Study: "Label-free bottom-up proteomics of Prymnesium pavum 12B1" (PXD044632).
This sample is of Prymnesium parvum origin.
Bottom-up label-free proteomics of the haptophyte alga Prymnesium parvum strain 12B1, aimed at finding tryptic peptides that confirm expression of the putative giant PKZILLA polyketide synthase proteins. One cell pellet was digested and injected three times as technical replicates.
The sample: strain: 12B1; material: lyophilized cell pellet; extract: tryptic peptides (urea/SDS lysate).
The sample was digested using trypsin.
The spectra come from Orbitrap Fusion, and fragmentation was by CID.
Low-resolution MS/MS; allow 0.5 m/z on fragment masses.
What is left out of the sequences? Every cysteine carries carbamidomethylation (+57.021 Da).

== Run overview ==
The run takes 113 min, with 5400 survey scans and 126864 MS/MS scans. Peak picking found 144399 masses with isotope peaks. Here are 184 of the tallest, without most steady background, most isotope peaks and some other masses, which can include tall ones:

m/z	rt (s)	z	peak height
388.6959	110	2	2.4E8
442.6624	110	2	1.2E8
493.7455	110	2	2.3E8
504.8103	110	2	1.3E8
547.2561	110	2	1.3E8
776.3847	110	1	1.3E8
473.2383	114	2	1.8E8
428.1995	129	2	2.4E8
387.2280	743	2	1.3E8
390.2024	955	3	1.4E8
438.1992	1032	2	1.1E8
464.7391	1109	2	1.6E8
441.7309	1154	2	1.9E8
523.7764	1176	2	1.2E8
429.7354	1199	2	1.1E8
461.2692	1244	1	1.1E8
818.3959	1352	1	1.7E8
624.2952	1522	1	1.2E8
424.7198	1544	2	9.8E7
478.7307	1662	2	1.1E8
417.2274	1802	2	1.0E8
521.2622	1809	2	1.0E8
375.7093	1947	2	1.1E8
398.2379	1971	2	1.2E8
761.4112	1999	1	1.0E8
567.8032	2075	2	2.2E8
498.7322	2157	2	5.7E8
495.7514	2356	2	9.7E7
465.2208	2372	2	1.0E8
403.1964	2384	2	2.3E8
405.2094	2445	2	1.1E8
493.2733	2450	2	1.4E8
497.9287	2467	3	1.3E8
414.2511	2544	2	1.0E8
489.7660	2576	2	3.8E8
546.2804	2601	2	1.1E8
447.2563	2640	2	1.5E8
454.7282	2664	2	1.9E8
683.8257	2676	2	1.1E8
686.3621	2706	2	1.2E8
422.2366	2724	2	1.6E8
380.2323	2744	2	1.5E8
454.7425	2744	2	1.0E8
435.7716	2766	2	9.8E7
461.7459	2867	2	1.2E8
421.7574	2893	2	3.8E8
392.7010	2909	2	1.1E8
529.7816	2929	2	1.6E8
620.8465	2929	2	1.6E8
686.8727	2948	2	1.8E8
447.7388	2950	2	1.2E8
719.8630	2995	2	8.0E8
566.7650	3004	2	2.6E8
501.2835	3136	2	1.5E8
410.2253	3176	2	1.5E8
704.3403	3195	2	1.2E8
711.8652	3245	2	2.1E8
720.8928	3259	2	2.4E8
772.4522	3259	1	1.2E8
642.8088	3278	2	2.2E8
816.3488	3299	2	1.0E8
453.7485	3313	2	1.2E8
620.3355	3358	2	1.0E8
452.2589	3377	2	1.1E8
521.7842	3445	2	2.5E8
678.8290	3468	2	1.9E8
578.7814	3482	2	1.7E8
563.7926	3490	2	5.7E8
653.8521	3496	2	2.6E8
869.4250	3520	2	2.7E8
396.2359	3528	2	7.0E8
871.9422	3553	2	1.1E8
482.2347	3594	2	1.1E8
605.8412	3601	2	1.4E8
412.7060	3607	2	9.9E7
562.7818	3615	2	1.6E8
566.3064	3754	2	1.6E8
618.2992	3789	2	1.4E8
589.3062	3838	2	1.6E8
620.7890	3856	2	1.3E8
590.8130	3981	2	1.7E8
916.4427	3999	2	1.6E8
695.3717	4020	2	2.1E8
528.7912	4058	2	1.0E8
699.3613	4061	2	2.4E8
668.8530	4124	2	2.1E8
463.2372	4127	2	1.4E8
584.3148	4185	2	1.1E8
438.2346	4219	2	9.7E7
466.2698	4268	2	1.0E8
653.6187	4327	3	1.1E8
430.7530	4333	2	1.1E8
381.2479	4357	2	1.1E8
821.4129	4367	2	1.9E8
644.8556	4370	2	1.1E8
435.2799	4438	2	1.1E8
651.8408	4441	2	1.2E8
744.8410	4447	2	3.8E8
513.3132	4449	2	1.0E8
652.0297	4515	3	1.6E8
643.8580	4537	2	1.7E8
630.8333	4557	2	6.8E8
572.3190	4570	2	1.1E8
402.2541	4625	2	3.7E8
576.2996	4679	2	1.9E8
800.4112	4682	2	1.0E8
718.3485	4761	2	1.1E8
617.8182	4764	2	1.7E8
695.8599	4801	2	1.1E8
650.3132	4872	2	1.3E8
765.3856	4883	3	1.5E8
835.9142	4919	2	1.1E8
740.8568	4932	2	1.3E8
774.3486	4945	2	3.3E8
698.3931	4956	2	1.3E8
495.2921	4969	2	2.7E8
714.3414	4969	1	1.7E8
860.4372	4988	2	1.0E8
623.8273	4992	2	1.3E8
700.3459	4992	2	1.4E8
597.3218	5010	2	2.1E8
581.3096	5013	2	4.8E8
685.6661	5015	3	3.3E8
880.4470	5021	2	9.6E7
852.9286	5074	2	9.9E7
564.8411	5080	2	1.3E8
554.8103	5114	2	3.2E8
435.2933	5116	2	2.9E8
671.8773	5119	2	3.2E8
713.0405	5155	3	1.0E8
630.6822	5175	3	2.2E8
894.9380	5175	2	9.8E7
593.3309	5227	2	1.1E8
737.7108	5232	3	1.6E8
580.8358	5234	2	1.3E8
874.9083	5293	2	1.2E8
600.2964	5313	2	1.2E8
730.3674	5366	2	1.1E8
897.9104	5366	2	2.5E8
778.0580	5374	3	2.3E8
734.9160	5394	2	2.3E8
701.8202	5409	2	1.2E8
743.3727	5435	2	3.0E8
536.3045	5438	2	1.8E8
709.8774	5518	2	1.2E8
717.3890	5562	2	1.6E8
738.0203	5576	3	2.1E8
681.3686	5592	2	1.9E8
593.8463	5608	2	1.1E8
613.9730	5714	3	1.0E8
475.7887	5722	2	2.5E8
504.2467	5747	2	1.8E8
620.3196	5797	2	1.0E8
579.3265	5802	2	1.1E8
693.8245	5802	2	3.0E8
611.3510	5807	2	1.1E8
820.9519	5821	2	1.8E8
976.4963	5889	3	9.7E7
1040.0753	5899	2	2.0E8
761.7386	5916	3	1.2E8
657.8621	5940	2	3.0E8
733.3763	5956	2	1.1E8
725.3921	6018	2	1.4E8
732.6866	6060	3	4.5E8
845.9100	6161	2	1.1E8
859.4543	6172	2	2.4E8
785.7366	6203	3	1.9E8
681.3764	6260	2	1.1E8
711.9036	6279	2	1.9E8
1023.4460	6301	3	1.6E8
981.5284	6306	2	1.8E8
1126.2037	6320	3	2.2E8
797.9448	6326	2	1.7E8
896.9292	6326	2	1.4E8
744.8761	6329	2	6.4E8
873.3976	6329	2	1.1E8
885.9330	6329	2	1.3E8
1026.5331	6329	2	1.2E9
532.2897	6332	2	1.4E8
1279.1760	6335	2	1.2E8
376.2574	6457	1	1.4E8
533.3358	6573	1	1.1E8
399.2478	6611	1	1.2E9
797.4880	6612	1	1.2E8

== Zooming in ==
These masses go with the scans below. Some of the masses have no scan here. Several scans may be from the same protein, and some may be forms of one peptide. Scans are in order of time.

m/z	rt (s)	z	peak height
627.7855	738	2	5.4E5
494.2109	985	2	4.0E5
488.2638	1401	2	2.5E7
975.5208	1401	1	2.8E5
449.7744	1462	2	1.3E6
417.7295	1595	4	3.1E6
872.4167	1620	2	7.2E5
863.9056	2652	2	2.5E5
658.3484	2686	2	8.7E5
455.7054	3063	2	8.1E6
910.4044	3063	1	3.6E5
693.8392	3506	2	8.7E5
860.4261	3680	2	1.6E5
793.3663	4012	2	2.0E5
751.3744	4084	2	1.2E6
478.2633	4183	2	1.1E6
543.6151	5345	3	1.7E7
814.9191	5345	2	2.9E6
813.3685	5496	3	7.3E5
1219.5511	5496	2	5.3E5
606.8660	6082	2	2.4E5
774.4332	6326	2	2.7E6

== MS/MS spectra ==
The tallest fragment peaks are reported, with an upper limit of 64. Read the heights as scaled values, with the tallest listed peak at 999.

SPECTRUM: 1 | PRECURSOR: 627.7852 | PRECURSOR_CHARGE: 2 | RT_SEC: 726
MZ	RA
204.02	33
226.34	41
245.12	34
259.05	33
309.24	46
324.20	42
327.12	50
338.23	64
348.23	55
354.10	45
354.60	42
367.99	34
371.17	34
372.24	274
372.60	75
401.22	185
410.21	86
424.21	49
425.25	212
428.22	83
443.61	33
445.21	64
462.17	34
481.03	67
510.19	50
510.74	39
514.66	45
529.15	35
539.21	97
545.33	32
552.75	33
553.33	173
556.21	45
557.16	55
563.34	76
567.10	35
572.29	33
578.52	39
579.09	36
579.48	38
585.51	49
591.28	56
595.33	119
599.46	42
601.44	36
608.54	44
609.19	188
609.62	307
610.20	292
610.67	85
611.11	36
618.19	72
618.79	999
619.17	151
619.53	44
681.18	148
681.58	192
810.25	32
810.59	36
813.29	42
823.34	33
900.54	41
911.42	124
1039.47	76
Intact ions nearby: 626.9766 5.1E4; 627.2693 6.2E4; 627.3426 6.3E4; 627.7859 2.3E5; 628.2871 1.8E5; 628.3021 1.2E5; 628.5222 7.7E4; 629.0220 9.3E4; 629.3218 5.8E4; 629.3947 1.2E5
Proposed peptides:
  QSQTEQQSYR - 0.99
Source protein: Protein krueppel (AB1Y20_022924, A0AB34JFL2)
Peaks accounted for:
327.12,b3-NH3
338.23,y2
425.25,y3
428.22,b4-NH3
445.21,b4
553.33,y4
556.21,b5-H2O
557.16,b5-NH3
618.79,p-H2O++
681.18,y5
813.29,b7-NH3
911.42,y7
1039.47,y8

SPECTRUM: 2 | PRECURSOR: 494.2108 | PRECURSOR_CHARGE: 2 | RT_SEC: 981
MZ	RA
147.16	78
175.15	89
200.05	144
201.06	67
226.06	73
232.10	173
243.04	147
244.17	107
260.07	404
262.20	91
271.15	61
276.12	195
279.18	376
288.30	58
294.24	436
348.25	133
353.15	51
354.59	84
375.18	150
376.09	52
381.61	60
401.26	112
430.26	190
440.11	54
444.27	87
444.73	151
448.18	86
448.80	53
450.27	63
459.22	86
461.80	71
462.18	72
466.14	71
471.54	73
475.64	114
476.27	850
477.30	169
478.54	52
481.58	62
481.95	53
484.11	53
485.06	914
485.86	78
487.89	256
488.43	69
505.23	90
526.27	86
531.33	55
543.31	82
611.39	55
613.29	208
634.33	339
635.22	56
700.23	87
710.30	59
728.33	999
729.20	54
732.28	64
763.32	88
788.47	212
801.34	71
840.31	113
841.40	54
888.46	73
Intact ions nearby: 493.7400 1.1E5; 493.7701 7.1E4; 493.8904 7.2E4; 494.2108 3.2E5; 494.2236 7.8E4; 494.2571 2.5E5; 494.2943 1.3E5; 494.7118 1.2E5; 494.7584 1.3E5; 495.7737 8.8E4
Proposed peptides:
  VCDSSYTR - 0.99
Source protein: Uncharacterized protein (AB1Y20_015346, A0AB34JZV4)
Peaks accounted for:
175.15,y1
232.10,a2
260.07,b2
276.12,y2
375.18,b3
376.09,b3 isotope
444.73,y7++
462.18,b4
485.06,p-H2O++
526.27,y4
531.33,b5-H2O
613.29,y5
710.30,y6-H2O
728.33,y6
729.20,y6 isotope
888.46,y7

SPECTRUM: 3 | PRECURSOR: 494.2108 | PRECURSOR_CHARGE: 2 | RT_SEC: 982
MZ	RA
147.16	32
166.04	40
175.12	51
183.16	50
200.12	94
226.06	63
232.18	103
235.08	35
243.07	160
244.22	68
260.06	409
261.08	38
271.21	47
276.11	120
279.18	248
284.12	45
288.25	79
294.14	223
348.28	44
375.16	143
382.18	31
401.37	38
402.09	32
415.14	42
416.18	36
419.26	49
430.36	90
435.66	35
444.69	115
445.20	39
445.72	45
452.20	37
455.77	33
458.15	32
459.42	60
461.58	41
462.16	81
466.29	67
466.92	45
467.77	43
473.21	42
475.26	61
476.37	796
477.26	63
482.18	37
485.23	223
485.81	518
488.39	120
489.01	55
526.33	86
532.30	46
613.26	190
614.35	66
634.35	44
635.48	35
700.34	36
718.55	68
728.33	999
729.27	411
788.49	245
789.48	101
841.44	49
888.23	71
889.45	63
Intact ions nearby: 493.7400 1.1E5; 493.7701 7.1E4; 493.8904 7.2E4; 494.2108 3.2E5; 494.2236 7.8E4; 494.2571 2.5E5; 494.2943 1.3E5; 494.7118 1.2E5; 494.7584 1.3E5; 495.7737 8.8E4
Same precursor as scan 2 and at about the same time. The peaks in common include scan 2's b4, y1, y2, y4, y5, y6, y7 and y7++.
Proposed peptides:
  VCDSSYTR - 0.99
Source protein: Uncharacterized protein (AB1Y20_015346, A0AB34JZV4)
Peaks accounted for:
175.12,y1
232.18,a2
243.07,b2-NH3
260.06,b2
276.11,y2
375.16,b3
444.69,y7++
462.16,b4
485.23,p-H2O++
526.33,y4
613.26,y5
614.35,y5 isotope
728.33,y6
729.27,y6 isotope
888.23,y7

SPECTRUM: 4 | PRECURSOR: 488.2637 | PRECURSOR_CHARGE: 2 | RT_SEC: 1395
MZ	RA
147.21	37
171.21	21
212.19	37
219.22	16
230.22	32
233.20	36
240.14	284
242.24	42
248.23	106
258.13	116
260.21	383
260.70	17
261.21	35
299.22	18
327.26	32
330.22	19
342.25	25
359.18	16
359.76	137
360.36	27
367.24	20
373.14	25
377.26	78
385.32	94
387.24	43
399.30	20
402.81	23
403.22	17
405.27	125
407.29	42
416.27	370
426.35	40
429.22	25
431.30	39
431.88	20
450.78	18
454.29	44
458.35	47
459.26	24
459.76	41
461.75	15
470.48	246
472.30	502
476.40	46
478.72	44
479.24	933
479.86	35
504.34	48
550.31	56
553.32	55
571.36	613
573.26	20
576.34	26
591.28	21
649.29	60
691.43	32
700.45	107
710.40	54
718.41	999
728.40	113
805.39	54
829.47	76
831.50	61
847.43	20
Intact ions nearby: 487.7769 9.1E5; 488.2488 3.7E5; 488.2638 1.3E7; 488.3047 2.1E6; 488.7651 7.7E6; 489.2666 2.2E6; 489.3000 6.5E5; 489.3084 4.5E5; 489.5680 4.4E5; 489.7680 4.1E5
Proposed peptides:
  GSIFVSHTK - 0.99
Source protein: 60S ribosomal protein L8 (AB1Y20_016819, A0AB34I923)
Peaks accounted for:
147.21,y1
240.14,b3-H2O
248.23,y2
258.13,b3
359.76,y6++
377.26,a4
385.32,y3
387.24,b4-H2O
405.27,b4
416.27,y7++
454.29,y4-H2O
459.76,y8++
472.30,y4
479.24,p-H2O++
504.34,b5
553.32,y5-H2O
571.36,y5
591.28,b6
700.45,y6-H2O or a7
710.40,b7-H2O
718.41,y6
728.40,b7
829.47,b8
831.50,y7

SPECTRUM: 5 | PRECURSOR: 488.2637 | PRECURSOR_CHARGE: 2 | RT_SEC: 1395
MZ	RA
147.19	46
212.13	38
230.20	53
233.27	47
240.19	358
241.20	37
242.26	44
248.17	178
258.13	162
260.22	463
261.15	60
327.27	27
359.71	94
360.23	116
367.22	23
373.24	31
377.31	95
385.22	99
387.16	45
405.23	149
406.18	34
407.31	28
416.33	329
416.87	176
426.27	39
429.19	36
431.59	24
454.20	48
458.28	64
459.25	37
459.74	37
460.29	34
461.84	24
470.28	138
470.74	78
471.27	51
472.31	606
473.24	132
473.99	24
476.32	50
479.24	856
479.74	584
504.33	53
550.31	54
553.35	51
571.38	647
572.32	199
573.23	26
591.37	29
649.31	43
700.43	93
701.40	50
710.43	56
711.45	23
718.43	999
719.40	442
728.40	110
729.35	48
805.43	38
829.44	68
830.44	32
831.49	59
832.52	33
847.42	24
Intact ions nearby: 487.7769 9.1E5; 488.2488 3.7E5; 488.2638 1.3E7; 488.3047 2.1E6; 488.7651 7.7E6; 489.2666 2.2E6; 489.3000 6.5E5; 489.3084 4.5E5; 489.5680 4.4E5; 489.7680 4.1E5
The same precursor as scan 4 and at about the same time. The peaks in common include that scan's y3, y4, y5, y6, y6++, y7, y7++ and y8++.
Proposed peptides:
  GSIFVSHTK - 0.99
Source protein: 60S ribosomal protein L8 (AB1Y20_016819, A0AB34I923)
Peaks accounted for:
147.19,y1
240.19,b3-H2O
248.17,y2
258.13,b3
359.71,y6++
367.22,y3-H2O
385.22,y3
387.16,b4-H2O
405.23,b4
406.18,b4 isotope
416.33,y7++
454.20,y4-H2O
459.74,y8++
472.31,y4
473.24,y4 isotope
476.32,a5
479.24,p-H2O++
504.33,b5
553.35,y5-H2O
571.38,y5
572.32,y5 isotope
591.37,b6
700.43,y6-H2O or a7
710.43,b7-H2O
711.45,b7-H2O isotope
718.43,y6
719.40,y6 isotope
728.40,b7
729.35,b7 isotope
829.44,b8
830.44,b8 isotope
831.49,y7
832.52,y7 isotope

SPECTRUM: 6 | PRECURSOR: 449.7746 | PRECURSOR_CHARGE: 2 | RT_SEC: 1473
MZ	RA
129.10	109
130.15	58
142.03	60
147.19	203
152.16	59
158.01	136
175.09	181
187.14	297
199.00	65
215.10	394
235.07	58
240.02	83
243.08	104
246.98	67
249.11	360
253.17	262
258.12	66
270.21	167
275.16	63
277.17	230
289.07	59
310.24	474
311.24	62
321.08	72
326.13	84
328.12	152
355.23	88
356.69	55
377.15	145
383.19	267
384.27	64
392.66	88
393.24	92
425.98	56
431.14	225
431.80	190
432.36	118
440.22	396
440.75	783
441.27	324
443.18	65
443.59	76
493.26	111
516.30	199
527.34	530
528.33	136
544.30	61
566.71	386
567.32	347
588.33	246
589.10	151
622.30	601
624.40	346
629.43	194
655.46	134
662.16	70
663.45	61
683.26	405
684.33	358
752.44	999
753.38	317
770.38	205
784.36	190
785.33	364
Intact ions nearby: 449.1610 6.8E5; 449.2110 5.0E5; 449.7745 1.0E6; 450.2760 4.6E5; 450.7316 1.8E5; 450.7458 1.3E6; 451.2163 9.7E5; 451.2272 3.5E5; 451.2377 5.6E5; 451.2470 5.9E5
Proposed peptides:
  LRLPSGQK - 0.99
Source protein: 60S ribosomal protein L8 (AB1Y20_016819, A0AB34I923)
Peaks accounted for:
129.10,y1-H2O
147.19,y1
253.17,b2-NH3
258.12,y2-NH3
270.21,b2
275.16,y2
355.23,a3
383.19,b3
384.27,b3 isotope
393.24,y7++
440.75,p-H2O++
516.30,y5
567.32,b5
624.40,b6
629.43,y6
752.44,b7
753.38,b7 isotope
785.33,y7

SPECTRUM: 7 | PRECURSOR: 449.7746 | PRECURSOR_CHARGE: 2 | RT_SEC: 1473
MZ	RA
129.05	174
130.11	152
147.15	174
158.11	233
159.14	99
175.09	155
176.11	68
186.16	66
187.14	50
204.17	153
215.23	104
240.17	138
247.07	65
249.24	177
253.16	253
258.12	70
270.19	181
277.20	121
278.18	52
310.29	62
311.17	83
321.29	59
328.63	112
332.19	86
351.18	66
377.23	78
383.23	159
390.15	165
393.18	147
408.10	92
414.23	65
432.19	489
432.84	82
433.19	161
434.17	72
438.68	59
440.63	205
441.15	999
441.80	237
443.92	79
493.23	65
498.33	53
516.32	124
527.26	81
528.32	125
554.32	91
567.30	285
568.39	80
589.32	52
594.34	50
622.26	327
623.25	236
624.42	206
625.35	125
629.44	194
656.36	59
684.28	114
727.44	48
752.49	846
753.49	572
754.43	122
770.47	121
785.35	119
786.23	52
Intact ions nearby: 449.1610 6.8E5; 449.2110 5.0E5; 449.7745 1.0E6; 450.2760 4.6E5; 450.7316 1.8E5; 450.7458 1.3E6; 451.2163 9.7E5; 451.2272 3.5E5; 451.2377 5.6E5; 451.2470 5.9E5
Same precursor as scan 6 and at about the same time. Recurring here: that scan's b2, b3, b5, b7, y1, y5, y6 and y7.
Proposed peptides:
  LRLPSGQK - 0.99
Source protein: 60S ribosomal protein L8 (AB1Y20_016819, A0AB34I923)
Peaks accounted for:
147.15,y1
253.16,b2-NH3
258.12,y2-NH3
270.19,b2
332.19,y3
383.23,b3
441.15,p-H2O++
498.33,y5-H2O
516.32,y5
567.30,b5
568.39,b5 isotope
629.44,y6
752.49,b7
785.35,y7
786.23,y7 isotope

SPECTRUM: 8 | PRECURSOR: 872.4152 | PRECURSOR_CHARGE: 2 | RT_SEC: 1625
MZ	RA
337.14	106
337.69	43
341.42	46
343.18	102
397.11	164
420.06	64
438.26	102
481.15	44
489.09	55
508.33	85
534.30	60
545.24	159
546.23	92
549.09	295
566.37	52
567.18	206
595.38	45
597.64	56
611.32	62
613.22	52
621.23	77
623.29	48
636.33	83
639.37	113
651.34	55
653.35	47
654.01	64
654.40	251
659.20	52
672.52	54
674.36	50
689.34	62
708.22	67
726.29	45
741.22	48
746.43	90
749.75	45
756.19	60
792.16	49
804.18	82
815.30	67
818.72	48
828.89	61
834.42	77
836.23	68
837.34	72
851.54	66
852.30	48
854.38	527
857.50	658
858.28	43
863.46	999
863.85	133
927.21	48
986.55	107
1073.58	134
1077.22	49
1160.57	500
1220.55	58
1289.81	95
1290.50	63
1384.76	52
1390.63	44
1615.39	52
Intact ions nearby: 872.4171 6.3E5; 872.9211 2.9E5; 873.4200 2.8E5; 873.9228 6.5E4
Proposed peptides:
  QPQTESSEPTSTQPVK - 0.99
Source protein: Protein krueppel (AB1Y20_022924, A0AB34JFL2)
Peaks accounted for:
337.14,b3-NH3
343.18,y3
438.26,b4-NH3
566.37,b5-H2O
567.18,b5-NH3
636.33,y12-H2O++
653.35,b6-H2O
654.40,b6-NH3
741.22,b7-NH3
857.50,y8
863.46,p-H2O++
986.55,y9
1073.58,y10
1160.57,y11
1289.81,y12
1384.76,b13-NH3
1390.63,y13

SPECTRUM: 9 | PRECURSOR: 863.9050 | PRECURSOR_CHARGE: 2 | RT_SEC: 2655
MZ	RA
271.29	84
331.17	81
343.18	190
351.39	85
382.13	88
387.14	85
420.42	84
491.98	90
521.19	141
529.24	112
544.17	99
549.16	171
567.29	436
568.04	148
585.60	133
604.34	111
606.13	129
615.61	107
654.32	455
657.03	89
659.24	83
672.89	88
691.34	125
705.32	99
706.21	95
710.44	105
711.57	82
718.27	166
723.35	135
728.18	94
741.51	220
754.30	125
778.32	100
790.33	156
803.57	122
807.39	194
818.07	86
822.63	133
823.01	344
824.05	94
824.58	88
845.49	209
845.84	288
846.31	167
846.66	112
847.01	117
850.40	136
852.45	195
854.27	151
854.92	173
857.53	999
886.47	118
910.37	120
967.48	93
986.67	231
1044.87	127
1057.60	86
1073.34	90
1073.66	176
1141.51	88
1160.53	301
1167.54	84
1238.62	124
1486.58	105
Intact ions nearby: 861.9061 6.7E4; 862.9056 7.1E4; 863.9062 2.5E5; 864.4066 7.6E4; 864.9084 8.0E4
Relative to scan 8, this peptide measures about 17.02 Da lighter. Shared peaks include that scan's y3, y8, y9, y10 and y11.
Proposed peptides:
  [Gln->pyro-Glu]-QPQTESSEPTSTQPVK - 0.90
Source protein: Protein krueppel (AB1Y20_022924, A0AB34JFL2)
Peaks accounted for:
343.18,y3
420.42,b4-H2O or y8-H2O++
549.16,b5-H2O
567.29,b5
654.32,b6
659.24,y6
723.35,b7-H2O
741.51,b7
852.45,b8-H2O
854.92,p-H2O++
857.53,y8
967.48,b9
986.67,y9
1073.66,y10
1160.53,y11
1238.62,b12-H2O

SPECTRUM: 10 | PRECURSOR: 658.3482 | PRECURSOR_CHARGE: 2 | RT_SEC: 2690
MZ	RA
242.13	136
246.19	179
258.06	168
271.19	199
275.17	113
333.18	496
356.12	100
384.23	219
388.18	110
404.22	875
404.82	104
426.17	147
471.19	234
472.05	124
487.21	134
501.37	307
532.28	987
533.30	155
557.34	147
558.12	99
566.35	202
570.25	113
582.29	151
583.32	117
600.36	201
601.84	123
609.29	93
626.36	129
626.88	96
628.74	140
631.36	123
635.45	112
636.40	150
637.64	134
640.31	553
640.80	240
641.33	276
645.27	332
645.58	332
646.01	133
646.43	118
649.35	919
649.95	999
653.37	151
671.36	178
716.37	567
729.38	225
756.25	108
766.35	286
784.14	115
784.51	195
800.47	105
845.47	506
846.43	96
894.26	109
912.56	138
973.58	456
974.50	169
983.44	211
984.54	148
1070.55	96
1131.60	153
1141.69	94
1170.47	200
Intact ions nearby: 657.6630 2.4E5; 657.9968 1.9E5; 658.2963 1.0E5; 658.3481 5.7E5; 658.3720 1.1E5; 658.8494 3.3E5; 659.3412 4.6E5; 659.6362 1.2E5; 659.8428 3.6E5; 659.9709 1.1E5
Proposed peptides:
  LAGTQEALQASAR - 0.50
  LAGTQEAIQASAR - 0.50
Leucine and isoleucine cannot be told apart here.
Source protein: H(+)-exporting diphosphatase (AB1Y20_004813, A0AB34J093)
Fragments explained for the leading candidate:
242.13,b3
246.19,y2
333.18,y3
404.22,y4
471.19,b5
487.21,y9++
532.28,y5
533.30,y5 isotope
566.35,y11++
582.29,b6-H2O
600.36,b6
601.84,y12++
645.58,y6
649.35,p-H2O++
653.37,b7-H2O
671.36,b7
716.37,y7
766.35,b8-H2O
784.51,b8
845.47,y8
846.43,y8 isotope
912.56,b9
973.58,y9
974.50,y9 isotope
983.44,b10
984.54,b10 isotope
1070.55,b11
1131.60,y11
1141.69,b12

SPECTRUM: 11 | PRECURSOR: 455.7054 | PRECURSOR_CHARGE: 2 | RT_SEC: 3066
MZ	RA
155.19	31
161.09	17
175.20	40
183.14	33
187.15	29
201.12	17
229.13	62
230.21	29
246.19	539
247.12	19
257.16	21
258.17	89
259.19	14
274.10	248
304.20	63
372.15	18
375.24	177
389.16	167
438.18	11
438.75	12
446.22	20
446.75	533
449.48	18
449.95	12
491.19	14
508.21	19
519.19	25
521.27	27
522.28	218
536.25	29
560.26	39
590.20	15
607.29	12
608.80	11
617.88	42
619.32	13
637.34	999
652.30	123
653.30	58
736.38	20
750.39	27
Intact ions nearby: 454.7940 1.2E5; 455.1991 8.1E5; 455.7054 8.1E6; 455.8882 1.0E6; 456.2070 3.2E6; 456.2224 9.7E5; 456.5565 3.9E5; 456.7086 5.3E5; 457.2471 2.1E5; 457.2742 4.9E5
Proposed peptides:
  CLDFAER - 0.99
Source protein: 60S ribosomal protein L8 (AB1Y20_016819, A0AB34I923)
Peaks accounted for:
175.20,y1
246.19,a2
257.16,b2-NH3
274.10,b2
304.20,y2
375.24,y3
389.16,b3
446.75,p-H2O++
519.19,b4-NH3
522.28,y4
536.25,b4
607.29,b5
637.34,y5
736.38,b6
750.39,y6

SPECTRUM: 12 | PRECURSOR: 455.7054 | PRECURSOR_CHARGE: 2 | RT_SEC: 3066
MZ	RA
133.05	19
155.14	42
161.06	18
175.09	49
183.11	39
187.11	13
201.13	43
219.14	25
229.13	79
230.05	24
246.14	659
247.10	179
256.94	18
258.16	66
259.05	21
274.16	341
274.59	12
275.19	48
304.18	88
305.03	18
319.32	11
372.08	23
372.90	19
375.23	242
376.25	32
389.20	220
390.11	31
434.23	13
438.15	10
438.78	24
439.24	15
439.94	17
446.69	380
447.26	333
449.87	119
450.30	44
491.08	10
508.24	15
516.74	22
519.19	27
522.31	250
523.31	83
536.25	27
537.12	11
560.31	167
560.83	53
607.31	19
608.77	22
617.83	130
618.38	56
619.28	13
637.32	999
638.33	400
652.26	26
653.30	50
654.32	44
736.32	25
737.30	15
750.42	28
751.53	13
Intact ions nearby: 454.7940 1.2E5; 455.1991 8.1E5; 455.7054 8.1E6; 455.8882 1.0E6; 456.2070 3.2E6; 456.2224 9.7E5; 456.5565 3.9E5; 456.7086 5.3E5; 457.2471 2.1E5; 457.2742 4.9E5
Same precursor as scan 11 and at about the same time. The peaks in common include that scan's b5, b6, y1, y2, y3, y4, y5 and y6.
Proposed peptides:
  CLDFAER - 0.99
Source protein: 60S ribosomal protein L8 (AB1Y20_016819, A0AB34I923)
Peaks accounted for:
175.09,y1
246.14,a2
274.16,b2
304.18,y2
375.23,y3
376.25,y3 isotope
389.20,b3
390.11,b3 isotope
446.69,p-H2O++
522.31,y4
523.31,y4 isotope
536.25,b4
537.12,b4 isotope
607.31,b5
637.32,y5
638.33,y5 isotope
736.32,b6
737.30,b6 isotope
750.42,y6
751.53,y6 isotope

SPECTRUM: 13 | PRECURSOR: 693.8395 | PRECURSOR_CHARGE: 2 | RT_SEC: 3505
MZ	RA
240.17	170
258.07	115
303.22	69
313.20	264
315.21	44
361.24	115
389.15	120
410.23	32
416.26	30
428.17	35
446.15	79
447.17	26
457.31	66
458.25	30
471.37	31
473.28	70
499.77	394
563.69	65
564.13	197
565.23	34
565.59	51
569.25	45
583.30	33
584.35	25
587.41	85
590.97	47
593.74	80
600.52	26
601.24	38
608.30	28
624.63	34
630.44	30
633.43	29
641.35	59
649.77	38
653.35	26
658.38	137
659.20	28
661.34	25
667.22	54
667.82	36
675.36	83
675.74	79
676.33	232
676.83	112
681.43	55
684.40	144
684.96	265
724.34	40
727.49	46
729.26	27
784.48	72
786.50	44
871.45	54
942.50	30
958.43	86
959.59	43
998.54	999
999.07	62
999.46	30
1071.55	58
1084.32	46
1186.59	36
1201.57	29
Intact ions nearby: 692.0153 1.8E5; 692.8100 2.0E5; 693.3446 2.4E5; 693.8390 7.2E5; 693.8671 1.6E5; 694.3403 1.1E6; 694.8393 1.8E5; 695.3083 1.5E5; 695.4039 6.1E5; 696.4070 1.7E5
Proposed peptides:
  LSGMPDQANGLGAR - 0.99
Source protein: Protein krueppel (AB1Y20_022924, A0AB34JFL2)
Peaks accounted for:
240.17,b3-H2O
258.07,b3
303.22,y3
361.24,a4
389.15,b4
416.26,y4
473.28,y5
499.77,y10++
569.25,y6-H2O
583.30,b6-H2O
587.41,y6
593.74,y12++
601.24,b6
641.35,y7-NH3
658.38,y7
659.20,y7 isotope
684.96,p-H2O++
729.26,b7
786.50,y8
998.54,y10
1186.59,y12

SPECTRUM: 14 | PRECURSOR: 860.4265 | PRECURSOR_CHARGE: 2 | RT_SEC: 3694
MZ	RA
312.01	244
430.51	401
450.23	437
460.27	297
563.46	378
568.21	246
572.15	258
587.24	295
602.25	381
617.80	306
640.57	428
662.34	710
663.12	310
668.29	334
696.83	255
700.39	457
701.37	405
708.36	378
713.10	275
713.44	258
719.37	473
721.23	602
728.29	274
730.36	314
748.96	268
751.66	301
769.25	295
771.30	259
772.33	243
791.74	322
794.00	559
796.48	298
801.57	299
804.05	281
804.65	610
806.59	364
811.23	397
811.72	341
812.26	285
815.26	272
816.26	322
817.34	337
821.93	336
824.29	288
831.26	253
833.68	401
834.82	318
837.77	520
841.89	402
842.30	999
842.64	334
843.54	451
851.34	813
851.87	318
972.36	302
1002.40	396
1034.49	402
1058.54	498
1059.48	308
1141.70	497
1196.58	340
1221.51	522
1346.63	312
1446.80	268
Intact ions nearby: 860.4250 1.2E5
Proposed peptides:
  ALVSQYGADDPTGAVQK - 0.90
Source protein: Uncharacterized protein (AB1Y20_022590, A0AB34JJF1)
Peaks accounted for:
662.34,b6
700.39,y7
719.37,b7
851.34,p-H2O++
1058.54,y11
1059.48,y11 isotope
1221.51,y12
1346.63,b14

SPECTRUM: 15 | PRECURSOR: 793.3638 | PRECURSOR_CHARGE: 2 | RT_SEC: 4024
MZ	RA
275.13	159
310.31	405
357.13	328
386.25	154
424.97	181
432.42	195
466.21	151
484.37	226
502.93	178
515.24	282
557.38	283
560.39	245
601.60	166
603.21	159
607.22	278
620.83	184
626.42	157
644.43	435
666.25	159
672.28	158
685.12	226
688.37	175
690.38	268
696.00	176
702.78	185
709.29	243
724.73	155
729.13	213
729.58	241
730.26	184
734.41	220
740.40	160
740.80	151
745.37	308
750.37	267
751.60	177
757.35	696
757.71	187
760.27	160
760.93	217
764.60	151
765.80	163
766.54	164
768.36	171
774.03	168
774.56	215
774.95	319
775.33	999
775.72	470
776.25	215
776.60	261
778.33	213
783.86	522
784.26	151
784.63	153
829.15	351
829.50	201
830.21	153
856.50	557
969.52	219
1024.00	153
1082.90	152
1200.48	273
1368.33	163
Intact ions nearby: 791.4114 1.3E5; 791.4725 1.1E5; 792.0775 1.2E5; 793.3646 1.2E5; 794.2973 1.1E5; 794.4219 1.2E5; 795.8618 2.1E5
Proposed peptides:
  AEDDGELVLEENPR - 0.99
Source protein: CS domain-containing protein (AB1Y20_023320, A0AB34JDH8)
Peaks accounted for:
386.25,y3
515.24,y4
644.43,y5
757.35,y6
784.26,p-H2O++
856.50,y7
969.52,y8
1200.48,b11

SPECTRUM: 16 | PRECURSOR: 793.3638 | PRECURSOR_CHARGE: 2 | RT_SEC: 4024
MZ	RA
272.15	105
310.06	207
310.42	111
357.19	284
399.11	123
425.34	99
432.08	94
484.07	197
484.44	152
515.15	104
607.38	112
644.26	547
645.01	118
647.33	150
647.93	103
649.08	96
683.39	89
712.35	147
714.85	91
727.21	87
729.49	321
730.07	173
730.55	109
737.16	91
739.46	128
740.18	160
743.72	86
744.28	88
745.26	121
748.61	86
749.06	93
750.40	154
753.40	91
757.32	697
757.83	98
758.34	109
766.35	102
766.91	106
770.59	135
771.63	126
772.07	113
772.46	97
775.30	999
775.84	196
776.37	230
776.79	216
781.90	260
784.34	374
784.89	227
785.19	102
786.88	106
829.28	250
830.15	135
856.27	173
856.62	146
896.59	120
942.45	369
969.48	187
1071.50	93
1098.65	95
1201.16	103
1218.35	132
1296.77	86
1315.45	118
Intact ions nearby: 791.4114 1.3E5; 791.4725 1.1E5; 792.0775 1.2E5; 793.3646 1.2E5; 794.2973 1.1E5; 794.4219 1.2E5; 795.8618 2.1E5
The same precursor as scan 15 and at about the same time. Shared peaks include that scan's y4, y5, y6, y7 and y8.
Proposed peptides:
  AEDDGELVLEENPR - 0.99
Source protein: CS domain-containing protein (AB1Y20_023320, A0AB34JDH8)
Peaks accounted for:
272.15,y2
515.15,y4
644.26,y5
757.32,y6
757.83,y13++
784.34,p-H2O++
829.28,b8
830.15,b8 isotope
856.27,y7
942.45,b9
969.48,y8
1071.50,b10
1098.65,y9

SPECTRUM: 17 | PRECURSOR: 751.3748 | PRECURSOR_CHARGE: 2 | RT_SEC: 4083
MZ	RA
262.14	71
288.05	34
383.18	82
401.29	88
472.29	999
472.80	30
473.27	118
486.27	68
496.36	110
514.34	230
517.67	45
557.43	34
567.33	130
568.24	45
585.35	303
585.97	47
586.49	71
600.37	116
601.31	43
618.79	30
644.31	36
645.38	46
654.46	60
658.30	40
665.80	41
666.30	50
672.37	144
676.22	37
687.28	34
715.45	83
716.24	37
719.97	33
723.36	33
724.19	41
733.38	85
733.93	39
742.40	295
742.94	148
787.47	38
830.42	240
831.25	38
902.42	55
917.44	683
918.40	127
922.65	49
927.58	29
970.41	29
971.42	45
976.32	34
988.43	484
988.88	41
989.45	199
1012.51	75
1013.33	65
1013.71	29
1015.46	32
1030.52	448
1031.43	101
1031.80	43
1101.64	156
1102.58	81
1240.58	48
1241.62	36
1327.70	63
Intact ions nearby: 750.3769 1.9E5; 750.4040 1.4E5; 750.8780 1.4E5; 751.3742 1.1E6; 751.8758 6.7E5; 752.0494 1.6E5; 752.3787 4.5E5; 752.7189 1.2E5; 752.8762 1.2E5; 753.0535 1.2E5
Proposed peptides:
  GETLLASDDQPLSR - 0.99
Source protein: Uncharacterized protein (AB1Y20_015346, A0AB34JZV4)
Peaks accounted for:
262.14,y2
288.05,b3
383.18,b4-H2O
401.29,b4
472.29,y4
486.27,a5
496.36,b5-H2O
514.34,b5
557.43,a6
567.33,b6-H2O
568.24,b6-H2O isotope
585.35,b6
600.37,y5
601.31,y5 isotope
654.46,b7-H2O
672.37,b7
715.45,y6
742.40,p-H2O++
787.47,b8
830.42,y7
831.25,y7 isotope
902.42,b9
917.44,y8
918.40,y8 isotope
970.41,y9-H2O
971.42,y9-NH3
988.43,y9
1012.51,b10-H2O
1030.52,b10
1031.43,b10 isotope
1101.64,y10
1102.58,y10 isotope
1240.58,b12
1241.62,b12 isotope
1327.70,b13

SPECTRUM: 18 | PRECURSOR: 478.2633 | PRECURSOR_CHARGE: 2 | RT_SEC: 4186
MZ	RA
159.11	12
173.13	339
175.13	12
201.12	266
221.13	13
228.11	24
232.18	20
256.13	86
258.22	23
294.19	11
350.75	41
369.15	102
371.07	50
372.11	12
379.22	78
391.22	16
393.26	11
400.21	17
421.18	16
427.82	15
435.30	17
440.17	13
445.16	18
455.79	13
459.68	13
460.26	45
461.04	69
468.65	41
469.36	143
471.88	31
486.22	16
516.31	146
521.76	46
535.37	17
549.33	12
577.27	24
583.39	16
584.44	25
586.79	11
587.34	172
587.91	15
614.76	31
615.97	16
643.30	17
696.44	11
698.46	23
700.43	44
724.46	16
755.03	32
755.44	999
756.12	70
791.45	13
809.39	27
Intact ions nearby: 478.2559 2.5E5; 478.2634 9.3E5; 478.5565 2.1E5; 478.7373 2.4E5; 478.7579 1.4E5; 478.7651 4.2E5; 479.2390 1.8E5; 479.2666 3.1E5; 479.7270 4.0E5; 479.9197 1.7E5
Proposed peptides:
  TVGYQFLK - 0.99
Source protein: Actin-related protein 2/3 complex subunit 4 (AB1Y20_009263, A0AB34K3C7)
Peaks accounted for:
173.13,a2
201.12,b2
258.22,b3
469.36,p-H2O++
698.46,y5
755.44,y6
809.39,b7

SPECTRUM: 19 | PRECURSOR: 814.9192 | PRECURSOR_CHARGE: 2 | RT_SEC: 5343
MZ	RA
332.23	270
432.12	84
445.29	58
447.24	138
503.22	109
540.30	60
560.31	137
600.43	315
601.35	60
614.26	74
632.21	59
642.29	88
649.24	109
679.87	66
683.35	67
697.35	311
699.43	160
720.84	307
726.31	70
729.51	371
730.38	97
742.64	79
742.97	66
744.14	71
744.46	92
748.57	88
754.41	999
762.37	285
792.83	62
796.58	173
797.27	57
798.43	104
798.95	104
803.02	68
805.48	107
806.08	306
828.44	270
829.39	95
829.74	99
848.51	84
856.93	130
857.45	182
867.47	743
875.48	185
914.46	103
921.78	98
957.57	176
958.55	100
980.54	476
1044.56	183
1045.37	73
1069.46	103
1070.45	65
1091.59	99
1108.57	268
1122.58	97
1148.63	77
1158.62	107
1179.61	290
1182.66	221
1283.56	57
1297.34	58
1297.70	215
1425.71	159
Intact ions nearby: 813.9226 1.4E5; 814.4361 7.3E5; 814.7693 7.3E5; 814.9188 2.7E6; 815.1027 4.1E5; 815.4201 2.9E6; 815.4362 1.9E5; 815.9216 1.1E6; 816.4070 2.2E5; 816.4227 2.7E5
Proposed peptides:
  TSGGFAQIIGHIDGAGK - 0.99
Source protein: 60S ribosomal protein L8 (AB1Y20_016819, A0AB34I923)
Peaks accounted for:
332.23,y4
432.12,b5-H2O
447.24,y5
503.22,b6-H2O
560.31,y6
632.21,b7-NH3
649.24,b7
683.35,y14-H2O++
697.35,y7
720.84,y15++
744.46,b8-H2O
754.41,y8
762.37,b8
806.08,p-H2O++
857.45,b9-H2O
867.47,y9
875.48,b9
914.46,b10-H2O
980.54,y10
1069.46,b11
1070.45,b11 isotope
1091.59,y11-NH3
1108.57,y11
1179.61,y12
1182.66,b12
1297.70,b13
1425.71,b15

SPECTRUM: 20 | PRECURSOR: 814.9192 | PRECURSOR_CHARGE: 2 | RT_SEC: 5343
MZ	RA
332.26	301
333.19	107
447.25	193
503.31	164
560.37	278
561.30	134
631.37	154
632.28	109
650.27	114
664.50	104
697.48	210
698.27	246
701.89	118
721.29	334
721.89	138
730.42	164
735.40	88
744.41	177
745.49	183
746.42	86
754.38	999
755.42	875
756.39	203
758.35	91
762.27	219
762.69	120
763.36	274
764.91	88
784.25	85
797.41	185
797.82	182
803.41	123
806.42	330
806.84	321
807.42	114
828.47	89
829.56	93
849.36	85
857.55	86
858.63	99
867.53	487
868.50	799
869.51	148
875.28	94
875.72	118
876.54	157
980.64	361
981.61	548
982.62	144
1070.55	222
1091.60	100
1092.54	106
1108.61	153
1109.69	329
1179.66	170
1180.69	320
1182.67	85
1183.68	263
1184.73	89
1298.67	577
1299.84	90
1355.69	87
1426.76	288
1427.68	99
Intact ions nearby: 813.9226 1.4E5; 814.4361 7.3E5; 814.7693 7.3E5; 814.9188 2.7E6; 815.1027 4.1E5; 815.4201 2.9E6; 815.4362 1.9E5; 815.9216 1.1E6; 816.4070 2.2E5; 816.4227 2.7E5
Same precursor as scan 19 and at about the same time. The peaks in common include scan 19's y6, y7, y8, y9, y10, y11, y12 and y15++.
Proposed peptides:
  TSGGFAQIIGHIDGAGK - 0.99
Source protein: 60S ribosomal protein L8 (AB1Y20_016819, A0AB34I923)
Peaks accounted for:
332.26,y4
447.25,y5
503.31,b6-H2O
560.37,y6
561.30,y6 isotope
631.37,b7-H2O
697.48,y7
721.29,y15++
744.41,b8-H2O
745.49,b8-NH3
746.42,b8-NH3 isotope
754.38,y8
806.84,p-NH3++
857.55,b9-H2O
867.53,y9
980.64,y10
1091.60,y11-NH3
1108.61,y11
1179.66,y12
1182.67,b12

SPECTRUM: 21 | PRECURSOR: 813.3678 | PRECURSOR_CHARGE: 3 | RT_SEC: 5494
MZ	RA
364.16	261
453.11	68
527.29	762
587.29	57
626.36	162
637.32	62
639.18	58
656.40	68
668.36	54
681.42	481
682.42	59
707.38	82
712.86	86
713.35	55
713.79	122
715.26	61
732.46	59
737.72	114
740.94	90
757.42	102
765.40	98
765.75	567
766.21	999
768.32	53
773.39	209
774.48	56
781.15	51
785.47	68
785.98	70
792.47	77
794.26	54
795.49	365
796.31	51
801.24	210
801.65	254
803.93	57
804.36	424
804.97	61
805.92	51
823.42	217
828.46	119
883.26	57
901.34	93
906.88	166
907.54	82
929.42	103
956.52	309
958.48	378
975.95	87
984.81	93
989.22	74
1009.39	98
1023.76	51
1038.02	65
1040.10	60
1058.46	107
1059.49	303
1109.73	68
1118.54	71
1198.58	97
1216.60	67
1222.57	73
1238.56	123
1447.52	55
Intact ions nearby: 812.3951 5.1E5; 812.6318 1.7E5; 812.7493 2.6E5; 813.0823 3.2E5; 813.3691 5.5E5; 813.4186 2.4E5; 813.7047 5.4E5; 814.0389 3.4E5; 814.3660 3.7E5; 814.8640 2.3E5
Proposed peptides:
  QNVQWTATEGTYTGQFVYCGK - 0.99
Source protein: 60S ribosomal protein L8 (AB1Y20_016819, A0AB34I923)
Peaks accounted for:
364.16,y3
527.29,y4
626.36,y5
656.40,b5
681.42,b12-H2O++
740.94,b13++
757.42,b6
773.39,y6
774.48,y6 isotope
828.46,b7
901.34,y7
906.88,b16++
929.42,b8
956.52,b17++
958.48,y8
975.95,y17-H2O++
984.81,y17++
1038.02,b18++
1040.10,y18-H2O++
1058.46,b9
1059.49,y9
1198.58,b11-H2O
1216.60,b11
1222.57,y10

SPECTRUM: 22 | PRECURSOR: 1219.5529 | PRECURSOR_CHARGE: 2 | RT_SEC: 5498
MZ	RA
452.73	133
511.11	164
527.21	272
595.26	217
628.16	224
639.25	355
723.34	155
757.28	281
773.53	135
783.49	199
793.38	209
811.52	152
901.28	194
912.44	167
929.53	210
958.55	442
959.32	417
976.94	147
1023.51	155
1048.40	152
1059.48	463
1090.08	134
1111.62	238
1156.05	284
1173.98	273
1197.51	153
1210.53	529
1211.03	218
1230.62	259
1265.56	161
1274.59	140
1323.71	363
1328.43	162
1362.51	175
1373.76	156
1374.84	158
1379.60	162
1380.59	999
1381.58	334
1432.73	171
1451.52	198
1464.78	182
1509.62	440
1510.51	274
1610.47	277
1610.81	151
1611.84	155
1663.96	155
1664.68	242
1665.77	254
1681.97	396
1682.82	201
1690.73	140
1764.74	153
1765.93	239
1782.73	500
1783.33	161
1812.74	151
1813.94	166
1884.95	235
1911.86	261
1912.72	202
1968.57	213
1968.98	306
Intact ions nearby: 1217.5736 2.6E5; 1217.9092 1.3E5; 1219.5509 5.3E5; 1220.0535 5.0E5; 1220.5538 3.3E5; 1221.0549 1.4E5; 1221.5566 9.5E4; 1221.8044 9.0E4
Same neutral mass as scan 21, at another charge and at about the same time. Shared peaks include that scan's b6, b8, y4, y7, y8 and y9.
Proposed peptides:
  QNVQWTATEGTYTGQFVYCGK - 0.99
Source protein: 60S ribosomal protein L8 (AB1Y20_016819, A0AB34I923)
Peaks accounted for:
527.21,y4
639.25,b5-NH3
757.28,b6
901.28,y7
912.44,b8-NH3
929.53,b8
958.55,y8
1059.48,y9
1210.53,p-H2O++
1323.71,y11
1362.51,b12-NH3 or y12-H2O
1379.60,b12
1380.59,y12
1381.58,y12 isotope
1509.62,y13
1510.51,y13 isotope
1610.81,y14
1611.84,y14 isotope
1664.68,y15-NH3
1665.77,b15
1681.97,y15
1682.82,y15 isotope
1764.74,y16-H2O
1782.73,y16
1812.74,b16
1911.86,b17
1912.72,b17 isotope
1968.98,y17

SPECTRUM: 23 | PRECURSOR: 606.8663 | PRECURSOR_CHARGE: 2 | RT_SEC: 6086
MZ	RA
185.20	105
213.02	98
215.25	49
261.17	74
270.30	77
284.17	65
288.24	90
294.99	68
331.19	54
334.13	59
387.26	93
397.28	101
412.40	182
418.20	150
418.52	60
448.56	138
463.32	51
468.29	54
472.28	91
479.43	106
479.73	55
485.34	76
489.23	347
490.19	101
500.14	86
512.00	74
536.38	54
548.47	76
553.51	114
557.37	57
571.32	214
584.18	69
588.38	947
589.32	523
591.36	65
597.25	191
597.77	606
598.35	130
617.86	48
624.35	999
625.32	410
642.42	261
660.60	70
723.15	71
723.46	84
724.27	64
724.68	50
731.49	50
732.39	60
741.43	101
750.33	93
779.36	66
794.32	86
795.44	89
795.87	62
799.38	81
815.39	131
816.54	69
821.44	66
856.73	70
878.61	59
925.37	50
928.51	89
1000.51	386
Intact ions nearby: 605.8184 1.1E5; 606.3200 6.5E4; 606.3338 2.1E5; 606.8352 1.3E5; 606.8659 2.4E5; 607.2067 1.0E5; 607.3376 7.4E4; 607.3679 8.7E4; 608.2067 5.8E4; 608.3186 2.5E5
Proposed peptides:
  VLGSDVAALVLR - 0.99
Source protein: Enoyl reductase (ER) domain-containing protein (AB1Y20_020531, A0AB34JX70)
Peaks accounted for:
185.20,a2
213.02,b2
288.24,y2
387.26,y3
472.28,b5
500.14,y4
553.51,y5-H2O or b6-H2O
557.37,y11++
571.32,y5 or b6
597.77,p-H2O++
624.35,b7-H2O
625.32,b7-H2O isotope
642.42,y6 or b7
741.43,y7
1000.51,y10

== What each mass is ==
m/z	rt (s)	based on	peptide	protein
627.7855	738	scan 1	QSQTEQQSYR	Protein krueppel (A0AB34JFL2)
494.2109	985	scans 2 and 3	VCDSSYTR	Uncharacterized protein (A0AB34JZV4)
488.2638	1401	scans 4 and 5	GSIFVSHTK	60S ribosomal protein L8 (A0AB34I923)
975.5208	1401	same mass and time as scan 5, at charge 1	GSIFVSHTK	60S ribosomal protein L8 (A0AB34I923)
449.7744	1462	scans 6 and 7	LRLPSGQK	60S ribosomal protein L8 (A0AB34I923)
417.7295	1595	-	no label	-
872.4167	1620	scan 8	QPQTESSEPTSTQPVK	Protein krueppel (A0AB34JFL2)
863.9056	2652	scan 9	[Gln->pyro-Glu]-QPQTESSEPTSTQPVK	Protein krueppel (A0AB34JFL2)
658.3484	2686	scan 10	LAGTQEALQASAR (I or L uncertain)	H(+)-exporting diphosphatase (A0AB34J093)
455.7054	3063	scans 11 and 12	CLDFAER	60S ribosomal protein L8 (A0AB34I923)
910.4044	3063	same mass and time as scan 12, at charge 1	CLDFAER	60S ribosomal protein L8 (A0AB34I923)
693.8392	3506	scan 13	LSGMPDQANGLGAR	Protein krueppel (A0AB34JFL2)
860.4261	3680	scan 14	ALVSQYGADDPTGAVQK	Uncharacterized protein (A0AB34JJF1)
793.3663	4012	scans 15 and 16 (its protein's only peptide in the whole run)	AEDDGELVLEENPR	CS domain-containing protein (A0AB34JDH8) (rests on one peptide)
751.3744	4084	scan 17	GETLLASDDQPLSR	Uncharacterized protein (A0AB34JZV4)
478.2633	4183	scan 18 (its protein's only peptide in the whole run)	TVGYQFLK	Actin-related protein 2/3 complex subunit 4 (A0AB34K3C7) (rests on one peptide)
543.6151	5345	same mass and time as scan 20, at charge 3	TSGGFAQIIGHIDGAGK	60S ribosomal protein L8 (A0AB34I923)
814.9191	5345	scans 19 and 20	TSGGFAQIIGHIDGAGK	60S ribosomal protein L8 (A0AB34I923)
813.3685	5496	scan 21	QNVQWTATEGTYTGQFVYCGK	60S ribosomal protein L8 (A0AB34I923)
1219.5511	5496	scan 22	QNVQWTATEGTYTGQFVYCGK	60S ribosomal protein L8 (A0AB34I923)
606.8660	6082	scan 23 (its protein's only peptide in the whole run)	VLGSDVAALVLR	Enoyl reductase (ER) domain-containing protein (A0AB34JX70) (rests on one peptide)
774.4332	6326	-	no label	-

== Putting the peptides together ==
- Scans 1, 8, 9 and 13: 3 peptides of Protein krueppel (AB1Y20_022924, A0AB34JFL2). These scans cover residues 217-232 and 437-460 of its 545 residues.
- Scans 2, 3 and 17: 2 peptides of Uncharacterized protein (AB1Y20_015346, A0AB34JZV4). These scans cover residues 223-236 and 266-273 of its 299 residues.
- Scans 4, 5, 6, 7, 11, 12, 19, 20, 21 and 22: 5 peptides of 60S ribosomal protein L8 (AB1Y20_016819, A0AB34I923). These scans cover residues 13-21, 31-37, 72-92, 129-145 and 148-155 of its 258 residues.